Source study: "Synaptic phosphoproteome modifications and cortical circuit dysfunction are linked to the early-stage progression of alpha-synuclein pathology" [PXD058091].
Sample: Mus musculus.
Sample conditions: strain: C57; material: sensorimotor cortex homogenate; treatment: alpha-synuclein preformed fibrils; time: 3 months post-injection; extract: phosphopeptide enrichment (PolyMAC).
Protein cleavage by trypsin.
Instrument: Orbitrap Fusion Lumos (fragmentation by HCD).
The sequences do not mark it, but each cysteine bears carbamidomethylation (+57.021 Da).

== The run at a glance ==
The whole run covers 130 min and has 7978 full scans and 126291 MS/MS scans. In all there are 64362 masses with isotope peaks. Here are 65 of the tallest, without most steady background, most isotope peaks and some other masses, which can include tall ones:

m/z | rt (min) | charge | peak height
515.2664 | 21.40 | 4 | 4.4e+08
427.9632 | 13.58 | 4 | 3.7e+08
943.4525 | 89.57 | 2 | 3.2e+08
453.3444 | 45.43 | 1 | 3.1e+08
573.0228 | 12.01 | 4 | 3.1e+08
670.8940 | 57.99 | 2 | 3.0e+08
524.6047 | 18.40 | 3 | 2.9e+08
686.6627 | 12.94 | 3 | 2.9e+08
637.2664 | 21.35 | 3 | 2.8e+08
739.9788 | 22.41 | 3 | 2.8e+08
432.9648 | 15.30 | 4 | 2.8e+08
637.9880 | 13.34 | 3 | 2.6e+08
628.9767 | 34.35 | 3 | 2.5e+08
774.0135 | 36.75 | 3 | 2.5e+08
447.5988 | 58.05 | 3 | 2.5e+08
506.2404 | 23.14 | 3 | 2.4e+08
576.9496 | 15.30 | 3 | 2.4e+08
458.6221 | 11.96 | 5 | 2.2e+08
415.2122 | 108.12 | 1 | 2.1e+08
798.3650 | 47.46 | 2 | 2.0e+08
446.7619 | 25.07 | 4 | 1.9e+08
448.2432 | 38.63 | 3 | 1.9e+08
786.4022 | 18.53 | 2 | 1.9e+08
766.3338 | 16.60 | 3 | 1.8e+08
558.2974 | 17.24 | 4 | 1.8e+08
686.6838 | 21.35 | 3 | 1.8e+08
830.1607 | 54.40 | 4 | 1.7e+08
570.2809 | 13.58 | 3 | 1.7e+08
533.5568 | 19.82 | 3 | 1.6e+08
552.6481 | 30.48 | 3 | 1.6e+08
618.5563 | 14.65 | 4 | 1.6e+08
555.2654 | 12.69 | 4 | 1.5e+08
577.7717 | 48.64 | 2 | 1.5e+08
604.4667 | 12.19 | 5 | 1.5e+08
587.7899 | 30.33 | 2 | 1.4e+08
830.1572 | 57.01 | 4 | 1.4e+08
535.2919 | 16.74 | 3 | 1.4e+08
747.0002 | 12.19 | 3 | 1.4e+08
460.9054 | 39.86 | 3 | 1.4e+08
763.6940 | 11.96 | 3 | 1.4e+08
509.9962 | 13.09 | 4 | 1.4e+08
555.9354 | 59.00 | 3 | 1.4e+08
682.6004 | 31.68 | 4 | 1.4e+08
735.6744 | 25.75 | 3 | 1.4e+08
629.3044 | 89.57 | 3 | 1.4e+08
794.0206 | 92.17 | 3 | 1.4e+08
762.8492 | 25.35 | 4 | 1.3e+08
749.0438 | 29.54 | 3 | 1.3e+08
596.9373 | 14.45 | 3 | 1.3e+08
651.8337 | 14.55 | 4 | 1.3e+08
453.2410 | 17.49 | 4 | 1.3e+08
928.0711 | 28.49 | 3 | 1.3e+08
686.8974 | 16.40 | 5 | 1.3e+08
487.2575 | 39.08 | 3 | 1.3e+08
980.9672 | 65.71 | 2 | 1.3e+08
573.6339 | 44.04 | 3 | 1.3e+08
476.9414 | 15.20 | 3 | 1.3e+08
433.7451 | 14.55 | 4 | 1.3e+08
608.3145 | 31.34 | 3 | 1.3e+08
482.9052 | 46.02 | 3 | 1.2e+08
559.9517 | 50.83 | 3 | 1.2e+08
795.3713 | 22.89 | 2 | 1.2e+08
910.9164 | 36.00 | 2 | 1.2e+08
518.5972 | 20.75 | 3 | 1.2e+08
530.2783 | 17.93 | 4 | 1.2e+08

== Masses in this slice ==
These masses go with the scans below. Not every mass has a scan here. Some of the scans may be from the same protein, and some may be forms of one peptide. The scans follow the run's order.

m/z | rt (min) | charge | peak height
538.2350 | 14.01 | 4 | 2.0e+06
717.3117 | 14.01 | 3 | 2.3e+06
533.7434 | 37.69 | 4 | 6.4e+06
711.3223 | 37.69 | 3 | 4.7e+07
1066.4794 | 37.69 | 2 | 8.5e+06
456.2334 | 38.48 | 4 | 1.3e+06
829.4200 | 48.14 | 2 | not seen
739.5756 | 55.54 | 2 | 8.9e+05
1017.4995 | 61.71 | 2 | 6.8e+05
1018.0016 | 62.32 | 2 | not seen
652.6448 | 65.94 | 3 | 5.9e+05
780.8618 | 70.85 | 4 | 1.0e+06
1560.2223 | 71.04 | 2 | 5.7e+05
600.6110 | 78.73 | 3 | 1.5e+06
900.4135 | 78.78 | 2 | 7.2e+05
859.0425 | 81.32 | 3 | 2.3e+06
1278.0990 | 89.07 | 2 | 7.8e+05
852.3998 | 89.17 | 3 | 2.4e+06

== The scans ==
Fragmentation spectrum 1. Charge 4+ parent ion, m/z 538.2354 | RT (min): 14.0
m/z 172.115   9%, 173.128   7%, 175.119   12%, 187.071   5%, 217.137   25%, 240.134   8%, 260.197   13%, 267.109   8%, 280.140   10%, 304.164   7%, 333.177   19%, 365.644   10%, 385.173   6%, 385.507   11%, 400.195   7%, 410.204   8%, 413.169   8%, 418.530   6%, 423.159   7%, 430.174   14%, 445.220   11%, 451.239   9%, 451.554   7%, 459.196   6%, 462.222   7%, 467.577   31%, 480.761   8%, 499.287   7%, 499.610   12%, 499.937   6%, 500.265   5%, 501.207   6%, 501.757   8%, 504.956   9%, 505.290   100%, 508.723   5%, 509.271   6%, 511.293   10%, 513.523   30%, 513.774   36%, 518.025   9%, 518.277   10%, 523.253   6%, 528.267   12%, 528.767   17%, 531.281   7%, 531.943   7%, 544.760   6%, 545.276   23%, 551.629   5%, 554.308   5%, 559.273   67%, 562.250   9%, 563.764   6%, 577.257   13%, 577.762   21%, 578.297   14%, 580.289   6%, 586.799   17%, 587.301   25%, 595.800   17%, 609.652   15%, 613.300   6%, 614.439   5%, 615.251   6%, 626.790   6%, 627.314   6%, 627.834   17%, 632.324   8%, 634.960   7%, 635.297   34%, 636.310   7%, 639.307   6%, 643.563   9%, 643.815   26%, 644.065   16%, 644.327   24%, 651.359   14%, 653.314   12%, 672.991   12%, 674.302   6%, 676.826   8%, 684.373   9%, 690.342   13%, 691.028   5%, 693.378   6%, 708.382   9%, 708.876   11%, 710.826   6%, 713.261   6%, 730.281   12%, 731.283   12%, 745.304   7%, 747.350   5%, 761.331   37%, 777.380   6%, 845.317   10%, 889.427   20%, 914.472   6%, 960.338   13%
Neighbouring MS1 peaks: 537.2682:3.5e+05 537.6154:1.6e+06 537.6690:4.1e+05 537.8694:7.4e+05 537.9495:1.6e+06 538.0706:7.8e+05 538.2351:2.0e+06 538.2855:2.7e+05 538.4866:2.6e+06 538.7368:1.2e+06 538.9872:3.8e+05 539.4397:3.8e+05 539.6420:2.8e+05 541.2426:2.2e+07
Candidates, best first:
1) YEHANDDDTSLKSDPEGEK	high
Protein: Pyridoxal-dependent decarboxylase domain-containing protein 1 (Pdxdc1, Q99K01)
Peak assignments:
m/z 280.14: y5 2+
m/z 333.18: y3
m/z 365.64: b6 2+
m/z 413.17: internal-PEGE
m/z 423.16: b7 2+
m/z 430.17: b3
m/z 445.22: y8 2+
m/z 462.22: y4
m/z 501.21: b4
m/z 501.76: y9 2+
m/z 545.28: y10 2+
m/z 559.27: y5
m/z 586.80: y11-H2O 2+
m/z 595.80: y11 2+
m/z 615.25: b5
m/z 653.31: y12 2+
m/z 674.30: y6
m/z 710.83: y13 2+
m/z 713.26: b6-NH3
m/z 730.28: b6
m/z 761.33: y7
m/z 845.32: b7
m/z 889.43: y8
m/z 960.34: b8

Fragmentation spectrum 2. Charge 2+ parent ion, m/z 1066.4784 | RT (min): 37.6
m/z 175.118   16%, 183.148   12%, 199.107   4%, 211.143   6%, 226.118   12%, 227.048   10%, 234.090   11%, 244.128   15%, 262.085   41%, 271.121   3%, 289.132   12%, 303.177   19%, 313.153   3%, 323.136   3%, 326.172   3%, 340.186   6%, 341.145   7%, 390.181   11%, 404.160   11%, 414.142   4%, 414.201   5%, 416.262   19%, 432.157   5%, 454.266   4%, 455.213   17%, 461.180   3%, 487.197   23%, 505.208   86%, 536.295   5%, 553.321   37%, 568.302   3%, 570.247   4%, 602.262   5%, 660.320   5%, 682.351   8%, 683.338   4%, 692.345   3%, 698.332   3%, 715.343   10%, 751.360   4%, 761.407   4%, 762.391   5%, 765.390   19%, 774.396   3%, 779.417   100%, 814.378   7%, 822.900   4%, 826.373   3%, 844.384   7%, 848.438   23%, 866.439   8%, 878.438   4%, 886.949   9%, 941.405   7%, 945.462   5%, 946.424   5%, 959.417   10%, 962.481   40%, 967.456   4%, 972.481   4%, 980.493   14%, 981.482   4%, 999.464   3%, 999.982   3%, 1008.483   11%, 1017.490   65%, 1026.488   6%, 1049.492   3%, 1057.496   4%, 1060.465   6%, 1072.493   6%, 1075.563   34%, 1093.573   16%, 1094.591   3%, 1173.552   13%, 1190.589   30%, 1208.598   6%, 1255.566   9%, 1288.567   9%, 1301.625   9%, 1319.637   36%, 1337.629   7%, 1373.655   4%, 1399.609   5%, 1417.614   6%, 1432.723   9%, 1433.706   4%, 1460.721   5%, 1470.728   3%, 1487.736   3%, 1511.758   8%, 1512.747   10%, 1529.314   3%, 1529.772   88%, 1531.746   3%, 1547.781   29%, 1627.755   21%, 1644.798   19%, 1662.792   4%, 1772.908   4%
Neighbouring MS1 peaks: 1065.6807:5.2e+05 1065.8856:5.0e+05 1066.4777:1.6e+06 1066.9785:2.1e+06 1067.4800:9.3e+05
Candidates, best first:
1) TCKDPIEDINS(+79.97)PEHIQR	high
Protein: Gamma-aminobutyric acid type B receptor subunit 2 (Gabbr2, Q80T41)
Peak assignments:
m/z 175.12: y1
m/z 183.15: internal-PI-CO
m/z 211.14: internal-PI
m/z 234.09: a2
m/z 244.13: internal-KD
m/z 262.09: b2
m/z 289.13: internal-CK
m/z 303.18: y2
m/z 326.17: internal-DPI
m/z 340.19: internal-PIE
m/z 390.18: b3
m/z 404.16: internal-CKD
m/z 416.26: y3
m/z 454.27: internal-KDPI
m/z 455.21: internal-DPIE
m/z 487.20: b4-H2O
m/z 505.21: b4
m/z 536.30: y4-NH3
m/z 553.32: y4
m/z 568.30: internal-PIEDI
m/z 602.26: b5
m/z 660.32: y11-H3PO4 2+
m/z 715.34: b6
m/z 761.41: y6-H2O
m/z 762.39: y6-NH3
m/z 765.39: y13-H3PO4 2+
m/z 779.42: y6
m/z 814.38: y13 2+
m/z 822.90: y14-H3PO4 2+
m/z 826.37: b7-H2O
m/z 844.38: b7
m/z 848.44: y7-H3PO4
m/z 886.95: y15-H3PO4 2+
m/z 941.41: b8-H2O
m/z 946.42: y7
m/z 959.42: b8
m/z 962.48: y8-H3PO4
m/z 1017.49: p-H3PO4 2+
m/z 1060.47: y8
m/z 1072.49: b9
m/z 1075.56: y9-H3PO4
m/z 1173.55: y9
m/z 1190.59: y10-H3PO4
m/z 1255.57: b11-H3PO4
m/z 1288.57: y10
m/z 1319.64: y11-H3PO4
m/z 1399.61: y11-H2O
m/z 1417.61: y11
m/z 1432.72: y12-H3PO4
m/z 1529.77: y13-H3PO4
m/z 1627.76: y13
m/z 1644.80: y14-H3PO4
m/z 1772.91: y15-H3PO4

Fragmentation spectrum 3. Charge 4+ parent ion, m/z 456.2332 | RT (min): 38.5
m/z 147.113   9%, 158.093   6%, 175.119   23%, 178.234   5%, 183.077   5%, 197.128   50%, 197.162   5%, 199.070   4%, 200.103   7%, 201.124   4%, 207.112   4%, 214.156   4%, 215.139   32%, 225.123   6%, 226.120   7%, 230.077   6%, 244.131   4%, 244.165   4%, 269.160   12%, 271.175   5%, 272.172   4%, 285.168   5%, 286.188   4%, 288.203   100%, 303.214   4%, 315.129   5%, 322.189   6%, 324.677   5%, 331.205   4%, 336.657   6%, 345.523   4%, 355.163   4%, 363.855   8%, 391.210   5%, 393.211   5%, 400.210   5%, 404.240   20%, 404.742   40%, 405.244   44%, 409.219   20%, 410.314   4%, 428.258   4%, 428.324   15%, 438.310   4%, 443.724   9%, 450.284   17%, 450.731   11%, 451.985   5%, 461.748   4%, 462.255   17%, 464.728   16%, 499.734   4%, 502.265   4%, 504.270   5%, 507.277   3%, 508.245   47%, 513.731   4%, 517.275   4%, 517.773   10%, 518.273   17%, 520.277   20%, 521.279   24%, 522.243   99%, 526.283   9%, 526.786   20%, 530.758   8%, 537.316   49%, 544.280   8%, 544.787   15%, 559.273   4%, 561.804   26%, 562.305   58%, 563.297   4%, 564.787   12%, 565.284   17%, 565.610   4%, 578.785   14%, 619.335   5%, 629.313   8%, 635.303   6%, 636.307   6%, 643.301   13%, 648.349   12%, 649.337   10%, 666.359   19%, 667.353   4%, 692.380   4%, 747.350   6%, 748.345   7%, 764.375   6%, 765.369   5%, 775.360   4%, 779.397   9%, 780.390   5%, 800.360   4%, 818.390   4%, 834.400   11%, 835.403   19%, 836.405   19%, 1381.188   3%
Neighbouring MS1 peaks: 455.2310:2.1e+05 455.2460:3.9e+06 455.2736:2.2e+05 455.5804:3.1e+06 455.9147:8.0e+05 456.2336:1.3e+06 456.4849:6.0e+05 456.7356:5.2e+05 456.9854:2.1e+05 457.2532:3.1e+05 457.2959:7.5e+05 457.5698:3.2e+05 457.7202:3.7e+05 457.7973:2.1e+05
Candidates, best first: unassigned

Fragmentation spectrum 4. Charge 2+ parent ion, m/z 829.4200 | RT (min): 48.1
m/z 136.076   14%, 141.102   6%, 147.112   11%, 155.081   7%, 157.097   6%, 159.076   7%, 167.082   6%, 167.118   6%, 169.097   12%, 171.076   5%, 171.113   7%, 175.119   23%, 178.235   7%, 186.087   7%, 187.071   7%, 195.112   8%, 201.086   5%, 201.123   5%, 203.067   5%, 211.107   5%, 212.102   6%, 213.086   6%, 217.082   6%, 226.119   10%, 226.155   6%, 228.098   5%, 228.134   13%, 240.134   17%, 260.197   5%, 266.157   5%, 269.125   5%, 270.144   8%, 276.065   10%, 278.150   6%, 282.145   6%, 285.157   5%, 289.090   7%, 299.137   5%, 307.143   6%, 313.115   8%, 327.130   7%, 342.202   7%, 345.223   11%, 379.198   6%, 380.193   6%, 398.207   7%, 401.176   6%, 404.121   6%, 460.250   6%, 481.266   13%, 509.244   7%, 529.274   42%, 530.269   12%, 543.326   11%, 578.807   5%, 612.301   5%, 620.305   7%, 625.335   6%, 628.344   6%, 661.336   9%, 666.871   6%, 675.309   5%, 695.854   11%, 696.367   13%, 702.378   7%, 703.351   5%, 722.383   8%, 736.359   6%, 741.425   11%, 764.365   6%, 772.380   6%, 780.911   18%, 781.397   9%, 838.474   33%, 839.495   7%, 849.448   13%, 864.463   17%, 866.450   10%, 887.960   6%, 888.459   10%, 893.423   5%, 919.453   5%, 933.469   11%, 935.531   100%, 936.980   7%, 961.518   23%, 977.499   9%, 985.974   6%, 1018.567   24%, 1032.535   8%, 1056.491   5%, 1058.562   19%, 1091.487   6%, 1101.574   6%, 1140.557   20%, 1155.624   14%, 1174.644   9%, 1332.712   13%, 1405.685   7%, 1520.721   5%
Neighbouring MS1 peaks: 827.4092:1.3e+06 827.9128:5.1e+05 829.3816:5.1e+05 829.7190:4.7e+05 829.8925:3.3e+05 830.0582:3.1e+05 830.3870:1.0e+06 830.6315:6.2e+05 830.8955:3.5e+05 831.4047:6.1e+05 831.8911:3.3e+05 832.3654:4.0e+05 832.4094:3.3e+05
Candidates, best first:
1) VQGTGVT(+79.97)PPPTPLGTR	high
Protein: Pyridoxal-dependent decarboxylase domain-containing protein 1 (Pdxdc1, Q99K01)
Peak assignments:
m/z 175.12: y1
m/z 211.11: b2-NH3
m/z 228.13: b2
m/z 285.16: b3
m/z 543.33: y5
m/z 625.34: b7-H3PO4
m/z 666.87: y14-H3PO4 2+
m/z 722.38: b8-H3PO4
m/z 741.43: y7
m/z 838.47: y8
m/z 935.53: y9
m/z 1018.57: y10-H3PO4
m/z 1332.71: y14-H3PO4
Looks chimeric with: DCQLNAHKDHQYQFLEDAVR [z=3] - b2 276.07, y3 345.22, b3 404.12, y4 460.25, y6 702.38, y7 849.45, y8 977.50, y11 1405.69, y12 1520.72

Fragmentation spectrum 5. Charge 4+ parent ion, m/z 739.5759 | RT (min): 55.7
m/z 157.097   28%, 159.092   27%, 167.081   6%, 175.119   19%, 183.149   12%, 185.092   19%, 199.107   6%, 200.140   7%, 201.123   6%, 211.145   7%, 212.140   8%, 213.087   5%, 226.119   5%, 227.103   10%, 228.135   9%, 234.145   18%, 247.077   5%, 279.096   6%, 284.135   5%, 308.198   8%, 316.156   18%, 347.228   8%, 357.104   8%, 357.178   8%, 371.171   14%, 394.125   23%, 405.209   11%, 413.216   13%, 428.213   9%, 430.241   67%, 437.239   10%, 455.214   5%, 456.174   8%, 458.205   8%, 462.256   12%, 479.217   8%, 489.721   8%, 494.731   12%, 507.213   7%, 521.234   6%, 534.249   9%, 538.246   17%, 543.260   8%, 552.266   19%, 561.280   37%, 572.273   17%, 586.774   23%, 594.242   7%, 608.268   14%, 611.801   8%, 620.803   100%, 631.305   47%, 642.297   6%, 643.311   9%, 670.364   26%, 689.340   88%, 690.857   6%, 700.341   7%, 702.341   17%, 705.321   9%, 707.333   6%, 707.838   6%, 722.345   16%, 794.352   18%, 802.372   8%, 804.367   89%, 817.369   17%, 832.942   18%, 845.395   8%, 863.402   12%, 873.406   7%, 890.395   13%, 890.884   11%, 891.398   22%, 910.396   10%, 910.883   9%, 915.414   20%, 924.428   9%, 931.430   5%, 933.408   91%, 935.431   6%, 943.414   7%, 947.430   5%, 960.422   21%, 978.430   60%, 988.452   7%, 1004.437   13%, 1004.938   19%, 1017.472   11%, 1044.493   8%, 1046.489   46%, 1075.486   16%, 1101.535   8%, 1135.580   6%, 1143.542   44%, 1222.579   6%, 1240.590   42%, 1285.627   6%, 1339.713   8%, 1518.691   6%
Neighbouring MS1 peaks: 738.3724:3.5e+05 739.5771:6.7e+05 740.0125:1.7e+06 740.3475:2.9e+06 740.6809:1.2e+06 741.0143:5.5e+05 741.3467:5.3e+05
Candidates, best first:
1) TSGDN(+0.98)DGQKKVQEEFDIDMDAPETER	low
2) TSGDNDGQKKVQ(+0.98)EEFDIDMDAPETER	very low
3) TSGDNDGQ(+0.98)KKVQEEFDIDMDAPETER	very low
Protein: Calmodulin regulator protein PCP4 (Pcp4, P63054), if the peptide is right
Peak assignments (first sequence):
m/z 175.12: y1
m/z 316.16: y5 2+
m/z 405.21: y3
m/z 534.25: y4
m/z 631.31: y5
m/z 702.34: y6
m/z 817.37: y7
m/z 890.40: b16 2+
m/z 1004.44: b18 2+
m/z 1004.94: b18 2+ M+1

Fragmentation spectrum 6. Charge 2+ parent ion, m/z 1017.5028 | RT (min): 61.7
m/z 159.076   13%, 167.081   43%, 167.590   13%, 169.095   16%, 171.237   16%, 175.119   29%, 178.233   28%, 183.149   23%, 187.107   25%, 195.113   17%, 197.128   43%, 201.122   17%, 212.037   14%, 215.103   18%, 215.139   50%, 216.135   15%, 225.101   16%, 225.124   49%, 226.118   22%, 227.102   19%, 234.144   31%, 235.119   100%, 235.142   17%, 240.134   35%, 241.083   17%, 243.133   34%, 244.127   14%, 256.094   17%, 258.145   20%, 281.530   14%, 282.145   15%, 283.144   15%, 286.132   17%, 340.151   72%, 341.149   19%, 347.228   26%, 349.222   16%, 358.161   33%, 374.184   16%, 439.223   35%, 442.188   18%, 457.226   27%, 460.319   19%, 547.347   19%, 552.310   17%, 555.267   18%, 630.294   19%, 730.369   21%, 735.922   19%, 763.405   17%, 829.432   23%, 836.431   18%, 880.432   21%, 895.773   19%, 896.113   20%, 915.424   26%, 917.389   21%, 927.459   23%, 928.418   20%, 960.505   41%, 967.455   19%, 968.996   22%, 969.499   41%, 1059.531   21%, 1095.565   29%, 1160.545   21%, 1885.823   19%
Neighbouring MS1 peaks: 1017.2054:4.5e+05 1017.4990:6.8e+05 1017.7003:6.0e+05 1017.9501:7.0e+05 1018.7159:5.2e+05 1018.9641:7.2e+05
Candidates, best first:
1) HPSLASSGVN(+0.98)GGT(+79.97)QLSILSK	low
2) HPSLASSGVNGGT(+79.97)QLSILSK selected as M+1	very low
3) HPSLASSGVNGGT(+79.97)Q(+0.98)LSILSK	very low
Protein: Pituitary adenylate cyclase-activating polypeptide type I receptor (Adcyap1r1, P70205), if the peptide is right
Peak assignments (first sequence):
m/z 216.14: y2-H2O
m/z 234.14: y2
m/z 235.12: b2
m/z 347.23: y3
m/z 460.32: y4
m/z 547.35: y5
m/z 836.43: b9
m/z 969.50: y8

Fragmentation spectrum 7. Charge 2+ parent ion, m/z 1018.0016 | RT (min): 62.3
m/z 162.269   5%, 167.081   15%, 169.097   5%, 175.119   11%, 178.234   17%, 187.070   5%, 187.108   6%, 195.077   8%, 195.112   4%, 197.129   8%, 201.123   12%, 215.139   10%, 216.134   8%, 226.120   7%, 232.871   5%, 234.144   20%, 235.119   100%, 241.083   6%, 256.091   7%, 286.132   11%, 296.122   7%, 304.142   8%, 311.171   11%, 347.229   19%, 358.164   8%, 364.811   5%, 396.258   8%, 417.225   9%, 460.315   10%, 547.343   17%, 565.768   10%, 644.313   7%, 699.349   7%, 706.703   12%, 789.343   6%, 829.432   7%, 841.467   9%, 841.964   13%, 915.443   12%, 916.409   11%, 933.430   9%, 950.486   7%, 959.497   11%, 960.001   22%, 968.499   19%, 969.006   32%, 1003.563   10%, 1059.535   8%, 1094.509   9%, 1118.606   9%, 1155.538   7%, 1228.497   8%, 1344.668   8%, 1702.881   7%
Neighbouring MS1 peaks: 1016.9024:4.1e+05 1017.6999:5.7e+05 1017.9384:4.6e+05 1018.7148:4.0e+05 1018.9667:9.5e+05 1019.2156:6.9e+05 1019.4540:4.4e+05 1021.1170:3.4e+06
Candidates, best first:
1) HPS(+79.97)LASSGVN(+0.98)GGTQLSILSK selected as M+1	fairly high
Protein: Pituitary adenylate cyclase-activating polypeptide type I receptor (Adcyap1r1, P70205)
Peak assignments:
m/z 201.12: internal-LS
m/z 216.13: y2-H2O
m/z 234.14: y2
m/z 235.12: b2
m/z 304.14: b3-H3PO4
m/z 347.23: y3
m/z 417.23: b4-H3PO4
m/z 460.32: y4
m/z 547.34: y5
m/z 916.41: b9
m/z 933.43: b10-H3PO4
m/z 968.50: p-H3PO4 2+
m/z 969.01: p-H3PO4 2+ M+1
m/z 1003.56: y10
m/z 1118.61: y11
m/z 1228.50: b13-H2O
m/z 1702.88: b18-H3PO4

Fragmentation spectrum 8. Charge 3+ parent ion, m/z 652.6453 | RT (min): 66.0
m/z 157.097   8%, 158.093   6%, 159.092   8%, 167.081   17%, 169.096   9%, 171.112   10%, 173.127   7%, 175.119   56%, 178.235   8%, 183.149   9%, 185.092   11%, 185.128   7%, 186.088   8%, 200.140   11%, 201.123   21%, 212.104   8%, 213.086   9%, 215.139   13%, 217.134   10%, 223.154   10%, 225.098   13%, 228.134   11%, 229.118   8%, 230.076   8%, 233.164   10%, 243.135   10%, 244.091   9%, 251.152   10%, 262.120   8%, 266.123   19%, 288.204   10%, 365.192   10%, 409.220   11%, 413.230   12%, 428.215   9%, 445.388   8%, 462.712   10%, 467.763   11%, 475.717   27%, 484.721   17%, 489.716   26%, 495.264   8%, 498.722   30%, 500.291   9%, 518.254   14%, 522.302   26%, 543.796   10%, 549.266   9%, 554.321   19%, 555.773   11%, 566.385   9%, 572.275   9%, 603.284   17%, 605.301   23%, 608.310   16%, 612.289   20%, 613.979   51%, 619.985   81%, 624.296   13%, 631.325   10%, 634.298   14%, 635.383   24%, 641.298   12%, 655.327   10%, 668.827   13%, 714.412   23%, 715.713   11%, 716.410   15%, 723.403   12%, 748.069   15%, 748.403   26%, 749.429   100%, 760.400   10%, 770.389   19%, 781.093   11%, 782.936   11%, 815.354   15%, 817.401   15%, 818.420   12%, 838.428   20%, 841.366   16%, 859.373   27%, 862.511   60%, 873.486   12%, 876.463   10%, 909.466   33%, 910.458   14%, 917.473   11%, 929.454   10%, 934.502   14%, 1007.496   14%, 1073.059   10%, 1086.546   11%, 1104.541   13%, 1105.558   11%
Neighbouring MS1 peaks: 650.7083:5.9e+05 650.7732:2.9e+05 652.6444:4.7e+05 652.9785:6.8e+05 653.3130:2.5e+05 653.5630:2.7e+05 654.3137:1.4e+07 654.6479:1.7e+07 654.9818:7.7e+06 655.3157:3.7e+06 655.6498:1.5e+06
Candidates, best first:
1) RDQATS(+79.97)MSHINLLFSR	medium
2) RDQATSMS(+79.97)HINLLFSR	very low
3) RDQAT(+79.97)SMSHINLLFSR	very low
Protein: Family with sequence similarity 171, member A1 (Fam171a1, A2ATK9)
Peak assignments (first sequence):
m/z 158.09: y1-NH3
m/z 175.12: y1
m/z 365.19: internal-HIN
m/z 409.22: y3
m/z 498.72: b9-H3PO4 2+
m/z 500.29: y8 2+
m/z 522.30: y4
m/z 543.80: y9 2+
m/z 572.28: b5
m/z 612.29: b11-H3PO4 2+
m/z 619.99: p-H3PO4 3+
m/z 635.38: y5
m/z 641.30: b6-H3PO4
m/z 668.83: b12-H3PO4 2+
m/z 749.43: y6
m/z 859.37: b8-H3PO4
m/z 862.51: y7

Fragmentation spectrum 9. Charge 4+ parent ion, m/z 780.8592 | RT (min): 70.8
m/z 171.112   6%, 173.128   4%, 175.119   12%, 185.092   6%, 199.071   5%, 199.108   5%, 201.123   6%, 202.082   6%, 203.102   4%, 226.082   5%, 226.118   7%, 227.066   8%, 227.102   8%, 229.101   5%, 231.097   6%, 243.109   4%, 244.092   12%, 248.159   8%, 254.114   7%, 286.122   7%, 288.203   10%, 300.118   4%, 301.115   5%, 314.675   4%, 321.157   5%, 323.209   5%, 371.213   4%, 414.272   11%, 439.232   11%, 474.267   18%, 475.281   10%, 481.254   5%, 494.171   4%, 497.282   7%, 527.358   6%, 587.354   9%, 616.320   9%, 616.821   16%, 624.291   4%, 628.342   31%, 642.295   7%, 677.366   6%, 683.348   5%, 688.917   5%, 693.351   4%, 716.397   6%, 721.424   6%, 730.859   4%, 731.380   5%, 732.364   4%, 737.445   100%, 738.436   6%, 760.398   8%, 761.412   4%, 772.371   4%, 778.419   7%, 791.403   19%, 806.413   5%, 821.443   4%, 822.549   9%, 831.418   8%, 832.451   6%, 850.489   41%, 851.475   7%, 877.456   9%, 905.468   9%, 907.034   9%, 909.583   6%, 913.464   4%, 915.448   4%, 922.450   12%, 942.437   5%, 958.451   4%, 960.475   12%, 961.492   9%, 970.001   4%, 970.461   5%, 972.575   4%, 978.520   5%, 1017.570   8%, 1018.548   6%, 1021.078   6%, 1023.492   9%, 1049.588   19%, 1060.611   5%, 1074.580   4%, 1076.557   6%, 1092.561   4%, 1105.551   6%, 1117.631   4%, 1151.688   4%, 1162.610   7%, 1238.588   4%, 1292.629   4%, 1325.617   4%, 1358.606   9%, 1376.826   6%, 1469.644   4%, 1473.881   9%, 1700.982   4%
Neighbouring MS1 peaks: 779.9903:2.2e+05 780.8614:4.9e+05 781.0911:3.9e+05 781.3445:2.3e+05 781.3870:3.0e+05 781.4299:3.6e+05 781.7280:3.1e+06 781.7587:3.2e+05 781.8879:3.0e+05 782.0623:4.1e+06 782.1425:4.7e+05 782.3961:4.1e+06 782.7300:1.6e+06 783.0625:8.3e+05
Candidates, best first:
1) AVQHLQTISNLSENQAS(+79.97)EEEDELGELR selected as M+1	medium
2) AVQHLQTISNLS(+79.97)ENQASEEEDELGELR selected as M+1	very low
3) AVQHLQTISNLS(+79.97)EN(+0.98)QASEEEDELGELR	very low
4) AVQHLQTIS(+79.97)NLSENQASEEEDELGELR selected as M+1	very low
Protein: Protein phosphatase 1 regulatory subunit 1B (Ppp1r1b, Q60829)
Peak assignments (first sequence):
m/z 171.11: b2
m/z 175.12: y1
m/z 288.20: y2
m/z 474.27: y4
m/z 481.25: b9-NH3 2+
m/z 587.35: y5
m/z 677.37: b6
m/z 716.40: y6
m/z 760.40: b7-H2O
m/z 778.42: b7
m/z 831.42: y7
m/z 942.44: y8-H2O
m/z 960.48: y8
m/z 961.49: b9-NH3
m/z 978.52: b9
m/z 1074.58: b10-H2O
m/z 1092.56: b10
m/z 1358.61: y12-H3PO4

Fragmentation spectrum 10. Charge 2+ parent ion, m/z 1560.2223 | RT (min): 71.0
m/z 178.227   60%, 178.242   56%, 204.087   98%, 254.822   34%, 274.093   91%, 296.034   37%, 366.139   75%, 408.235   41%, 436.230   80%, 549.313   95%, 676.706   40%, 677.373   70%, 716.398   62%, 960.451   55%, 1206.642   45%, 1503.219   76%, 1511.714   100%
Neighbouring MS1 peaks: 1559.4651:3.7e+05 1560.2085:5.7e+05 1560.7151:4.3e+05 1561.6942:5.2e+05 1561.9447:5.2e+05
Candidates, best first:
1) AVQHLQT(+79.97)ISNLSENQASEEEDELGELR	very low
2) AVQHLQTISNLSENQAS(+79.97)EEEDELGELR	very low
3) AVQHLQTISNLS(+79.97)ENQASEEEDELGELR	very low
4) AVQHLQTIS(+79.97)NLSENQASEEEDELGELR	very low
Protein: Protein phosphatase 1 regulatory subunit 1B (Ppp1r1b, Q60829), if the peptide is right
Peak assignments (first sequence):
m/z 408.24: a4
m/z 436.23: b4
m/z 549.31: b5
m/z 677.37: b6
m/z 716.40: y6
m/z 960.45: y8

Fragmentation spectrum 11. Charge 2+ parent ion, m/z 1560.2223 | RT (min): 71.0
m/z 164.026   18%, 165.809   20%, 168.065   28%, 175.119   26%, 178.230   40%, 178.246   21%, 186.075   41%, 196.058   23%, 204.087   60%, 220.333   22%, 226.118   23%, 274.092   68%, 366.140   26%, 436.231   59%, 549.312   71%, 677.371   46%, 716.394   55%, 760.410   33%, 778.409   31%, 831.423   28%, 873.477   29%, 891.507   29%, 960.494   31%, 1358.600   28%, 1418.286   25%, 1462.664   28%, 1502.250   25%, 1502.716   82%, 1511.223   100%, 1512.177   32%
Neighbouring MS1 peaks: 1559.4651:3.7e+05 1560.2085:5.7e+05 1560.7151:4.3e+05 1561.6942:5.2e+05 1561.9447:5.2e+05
Candidates, best first:
1) AVQHLQTISNLSENQAS(+79.97)EEEDELGELR	medium
2) AVQHLQTISNLS(+79.97)ENQASEEEDELGELR	very low
3) AVQHLQTIS(+79.97)NLSENQASEEEDELGELR	very low
Protein: Protein phosphatase 1 regulatory subunit 1B (Ppp1r1b, Q60829)
Peak assignments (first sequence):
m/z 175.12: y1
m/z 436.23: b4
m/z 549.31: b5
m/z 677.37: b6
m/z 716.39: y6
m/z 760.41: b7-H2O
m/z 778.41: b7
m/z 831.42: y7
m/z 891.51: b8
m/z 1358.60: y12-H3PO4
m/z 1511.22: p-H3PO4 2+

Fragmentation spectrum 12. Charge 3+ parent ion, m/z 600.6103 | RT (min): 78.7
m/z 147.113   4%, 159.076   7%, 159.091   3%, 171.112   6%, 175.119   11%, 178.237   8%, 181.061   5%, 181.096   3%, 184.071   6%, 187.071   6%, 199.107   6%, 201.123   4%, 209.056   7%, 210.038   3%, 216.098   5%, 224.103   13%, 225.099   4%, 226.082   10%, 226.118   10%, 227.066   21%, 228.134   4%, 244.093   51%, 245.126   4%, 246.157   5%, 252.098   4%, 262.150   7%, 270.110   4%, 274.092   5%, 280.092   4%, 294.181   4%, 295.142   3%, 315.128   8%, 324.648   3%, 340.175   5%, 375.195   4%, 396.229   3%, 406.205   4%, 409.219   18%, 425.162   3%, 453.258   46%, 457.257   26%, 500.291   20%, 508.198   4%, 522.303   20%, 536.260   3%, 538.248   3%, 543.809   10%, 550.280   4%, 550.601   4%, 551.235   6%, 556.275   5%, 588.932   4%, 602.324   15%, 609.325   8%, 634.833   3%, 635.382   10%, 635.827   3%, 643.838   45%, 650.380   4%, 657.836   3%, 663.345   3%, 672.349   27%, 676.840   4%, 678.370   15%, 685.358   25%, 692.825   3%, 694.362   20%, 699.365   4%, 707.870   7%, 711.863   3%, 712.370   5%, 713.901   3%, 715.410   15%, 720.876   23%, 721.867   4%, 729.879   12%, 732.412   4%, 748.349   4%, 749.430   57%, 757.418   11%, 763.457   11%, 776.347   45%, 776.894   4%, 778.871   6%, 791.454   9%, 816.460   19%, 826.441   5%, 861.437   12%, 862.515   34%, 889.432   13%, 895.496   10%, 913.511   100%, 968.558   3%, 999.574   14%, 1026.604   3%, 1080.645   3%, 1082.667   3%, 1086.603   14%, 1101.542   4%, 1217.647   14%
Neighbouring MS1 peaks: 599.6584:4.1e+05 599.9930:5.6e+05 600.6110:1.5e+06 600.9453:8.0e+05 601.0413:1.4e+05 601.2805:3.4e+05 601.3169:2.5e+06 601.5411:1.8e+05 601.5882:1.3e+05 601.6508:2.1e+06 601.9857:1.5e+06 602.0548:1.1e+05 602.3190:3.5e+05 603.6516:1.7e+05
Candidates, best first:
1) DQATS(+79.97)MSHINLLFSR	high
Protein: Family with sequence similarity 171, member A1 (Fam171a1, A2ATK9)
Peak assignments:
m/z 175.12: y1
m/z 216.10: a2
m/z 226.08: b2-H2O
m/z 227.07: b2-NH3
m/z 244.09: b2
m/z 245.13: y2-NH3
m/z 262.15: y2
m/z 315.13: b3
m/z 409.22: y3
m/z 500.29: y8 2+
m/z 522.30: y4
m/z 543.81: y9 2+
m/z 609.33: y10 2+
m/z 635.38: y5
m/z 643.84: y11-H3PO4 2+
m/z 692.83: y11 2+
m/z 694.36: y12-H3PO4 2+
m/z 729.88: y13-H3PO4 2+
m/z 749.43: y6
m/z 778.87: y13 2+
m/z 862.52: y7
m/z 999.57: y8
m/z 1086.60: y9
m/z 1217.65: y10

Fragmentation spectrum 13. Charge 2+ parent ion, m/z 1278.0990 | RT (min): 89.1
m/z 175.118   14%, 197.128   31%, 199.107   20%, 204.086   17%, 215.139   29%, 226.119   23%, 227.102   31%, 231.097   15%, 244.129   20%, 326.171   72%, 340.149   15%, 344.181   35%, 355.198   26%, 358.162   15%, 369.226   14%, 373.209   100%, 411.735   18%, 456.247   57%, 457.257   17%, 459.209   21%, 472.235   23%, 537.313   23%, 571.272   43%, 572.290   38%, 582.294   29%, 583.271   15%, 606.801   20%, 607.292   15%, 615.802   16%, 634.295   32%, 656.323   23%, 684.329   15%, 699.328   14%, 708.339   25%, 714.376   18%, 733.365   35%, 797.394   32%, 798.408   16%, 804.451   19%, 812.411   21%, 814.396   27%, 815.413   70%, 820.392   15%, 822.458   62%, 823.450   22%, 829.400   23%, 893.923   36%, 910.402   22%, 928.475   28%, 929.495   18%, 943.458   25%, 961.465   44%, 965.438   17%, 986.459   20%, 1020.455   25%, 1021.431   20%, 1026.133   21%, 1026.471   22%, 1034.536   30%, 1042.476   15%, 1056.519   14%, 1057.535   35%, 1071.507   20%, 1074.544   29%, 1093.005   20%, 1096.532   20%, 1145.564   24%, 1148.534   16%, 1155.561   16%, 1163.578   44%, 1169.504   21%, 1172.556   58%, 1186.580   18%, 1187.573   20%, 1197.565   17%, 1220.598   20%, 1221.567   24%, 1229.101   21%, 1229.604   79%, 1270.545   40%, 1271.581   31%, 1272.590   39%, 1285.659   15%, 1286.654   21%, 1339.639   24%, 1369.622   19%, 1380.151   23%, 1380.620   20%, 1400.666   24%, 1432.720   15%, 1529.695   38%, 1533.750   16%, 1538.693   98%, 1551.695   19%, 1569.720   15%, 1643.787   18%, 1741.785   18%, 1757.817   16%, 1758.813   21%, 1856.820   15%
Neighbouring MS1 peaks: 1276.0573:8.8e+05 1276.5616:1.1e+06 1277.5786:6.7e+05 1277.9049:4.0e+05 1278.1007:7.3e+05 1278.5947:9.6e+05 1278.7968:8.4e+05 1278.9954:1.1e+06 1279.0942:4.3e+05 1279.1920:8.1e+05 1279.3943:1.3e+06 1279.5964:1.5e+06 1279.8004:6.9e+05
Candidates, best first:
1) ITELDKDLEEVTMQLQDT(+79.97)PEK	high
Protein: Gamma-aminobutyric acid type B receptor subunit 2 (Gabbr2, Q80T41)
Peak assignments:
m/z 197.13: b2-H2O
m/z 215.14: b2
m/z 326.17: b3-H2O
m/z 340.15: internal-ELD-H2O
m/z 344.18: b3
m/z 355.20: y3-H2O
m/z 358.16: internal-ELD
m/z 373.21: y3
m/z 456.25: y4-H3PO4
m/z 457.26: b4
m/z 459.21: internal-TELD
m/z 571.27: y5-H3PO4
m/z 572.29: b5
m/z 699.33: y6-H3PO4
m/z 797.39: b7-H2O
m/z 812.41: y7-H3PO4
m/z 814.40: b14-H2O 2+
m/z 815.41: b7
m/z 910.40: y7
m/z 943.46: y16-H3PO4 2+
m/z 1020.46: y8-H2O
m/z 1021.43: y8-NH3
m/z 1057.54: b9
m/z 1071.51: y9-H3PO4
m/z 1169.50: y9
m/z 1172.56: y10-H3PO4
m/z 1186.58: b10
m/z 1187.57: b10 M+1
m/z 1221.57: y20 2+
m/z 1229.10: p-H3PO4 2+
m/z 1270.55: y10
m/z 1285.66: b11
m/z 1286.65: b11 M+1
m/z 1369.62: y11
m/z 1400.67: y12-H3PO4
m/z 1529.70: y13-H3PO4
m/z 1757.82: y15-H3PO4
m/z 1758.81: y15-H3PO4 M+1

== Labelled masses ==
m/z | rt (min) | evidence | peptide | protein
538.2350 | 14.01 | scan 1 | YEHANDDDTSLKSDPEGEK | Pdxdc1
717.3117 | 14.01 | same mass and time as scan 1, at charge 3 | YEHANDDDTSLKSDPEGEK | Pdxdc1
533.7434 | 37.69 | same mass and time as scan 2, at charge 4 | TCKDPIEDINS(+79.97)PEHIQR | Gabbr2
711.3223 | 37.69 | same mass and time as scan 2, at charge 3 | TCKDPIEDINS(+79.97)PEHIQR | Gabbr2
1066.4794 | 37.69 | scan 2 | TCKDPIEDINS(+79.97)PEHIQR | Gabbr2
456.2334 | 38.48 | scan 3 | unassigned | -
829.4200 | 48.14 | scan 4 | VQGTGVT(+79.97)PPPTPLGTR | Pdxdc1
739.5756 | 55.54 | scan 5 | TSGDN(+0.98)DGQKKVQEEFDIDMDAPETER (uncertain) | Pcp4, if the peptide is right
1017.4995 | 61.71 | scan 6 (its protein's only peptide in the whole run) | HPSLASSGVN(+0.98)GGT(+79.97)QLSILSK (only a guess) | Adcyap1r1, if the peptide is right (rests on one peptide)
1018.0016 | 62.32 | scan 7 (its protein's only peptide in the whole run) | HPS(+79.97)LASSGVN(+0.98)GGTQLSILSK selected as M+1 | Adcyap1r1 (rests on one peptide)
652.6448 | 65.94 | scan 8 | RDQATS(+79.97)MSHINLLFSR (site uncertain) | Fam171a1
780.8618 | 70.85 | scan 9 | AVQHLQTISNLSENQAS(+79.97)EEEDELGELR selected as M+1 (modification uncertain) | Ppp1r1b
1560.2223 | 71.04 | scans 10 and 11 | AVQHLQTISNLSENQAS(+79.97)EEEDELGELR (site uncertain) | Ppp1r1b
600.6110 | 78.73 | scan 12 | DQATS(+79.97)MSHINLLFSR | Fam171a1
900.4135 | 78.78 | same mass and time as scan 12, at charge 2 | DQATS(+79.97)MSHINLLFSR | Fam171a1
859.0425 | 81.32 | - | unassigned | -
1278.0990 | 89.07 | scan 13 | ITELDKDLEEVTMQLQDT(+79.97)PEK | Gabbr2
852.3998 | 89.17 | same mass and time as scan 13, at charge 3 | ITELDKDLEEVTMQLQDT(+79.97)PEK | Gabbr2

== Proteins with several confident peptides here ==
- Scans 1 and 4: 2 peptides of Pyridoxal-dependent decarboxylase domain-containing protein 1 (Pdxdc1, Q99K01). These scans cover residues 525-543 and 681-696 of its 787 residues.
- Scans 2 and 13: 2 peptides of Gamma-aminobutyric acid type B receptor subunit 2 (Gabbr2, Q80T41). These scans cover residues 801-821 and 873-889 of its 940 residues.
- Scans 8 and 12: 2 peptides of Family with sequence similarity 171, member A1 (Fam171a1, A2ATK9). These scans cover residues 353-368 of its 892 residues.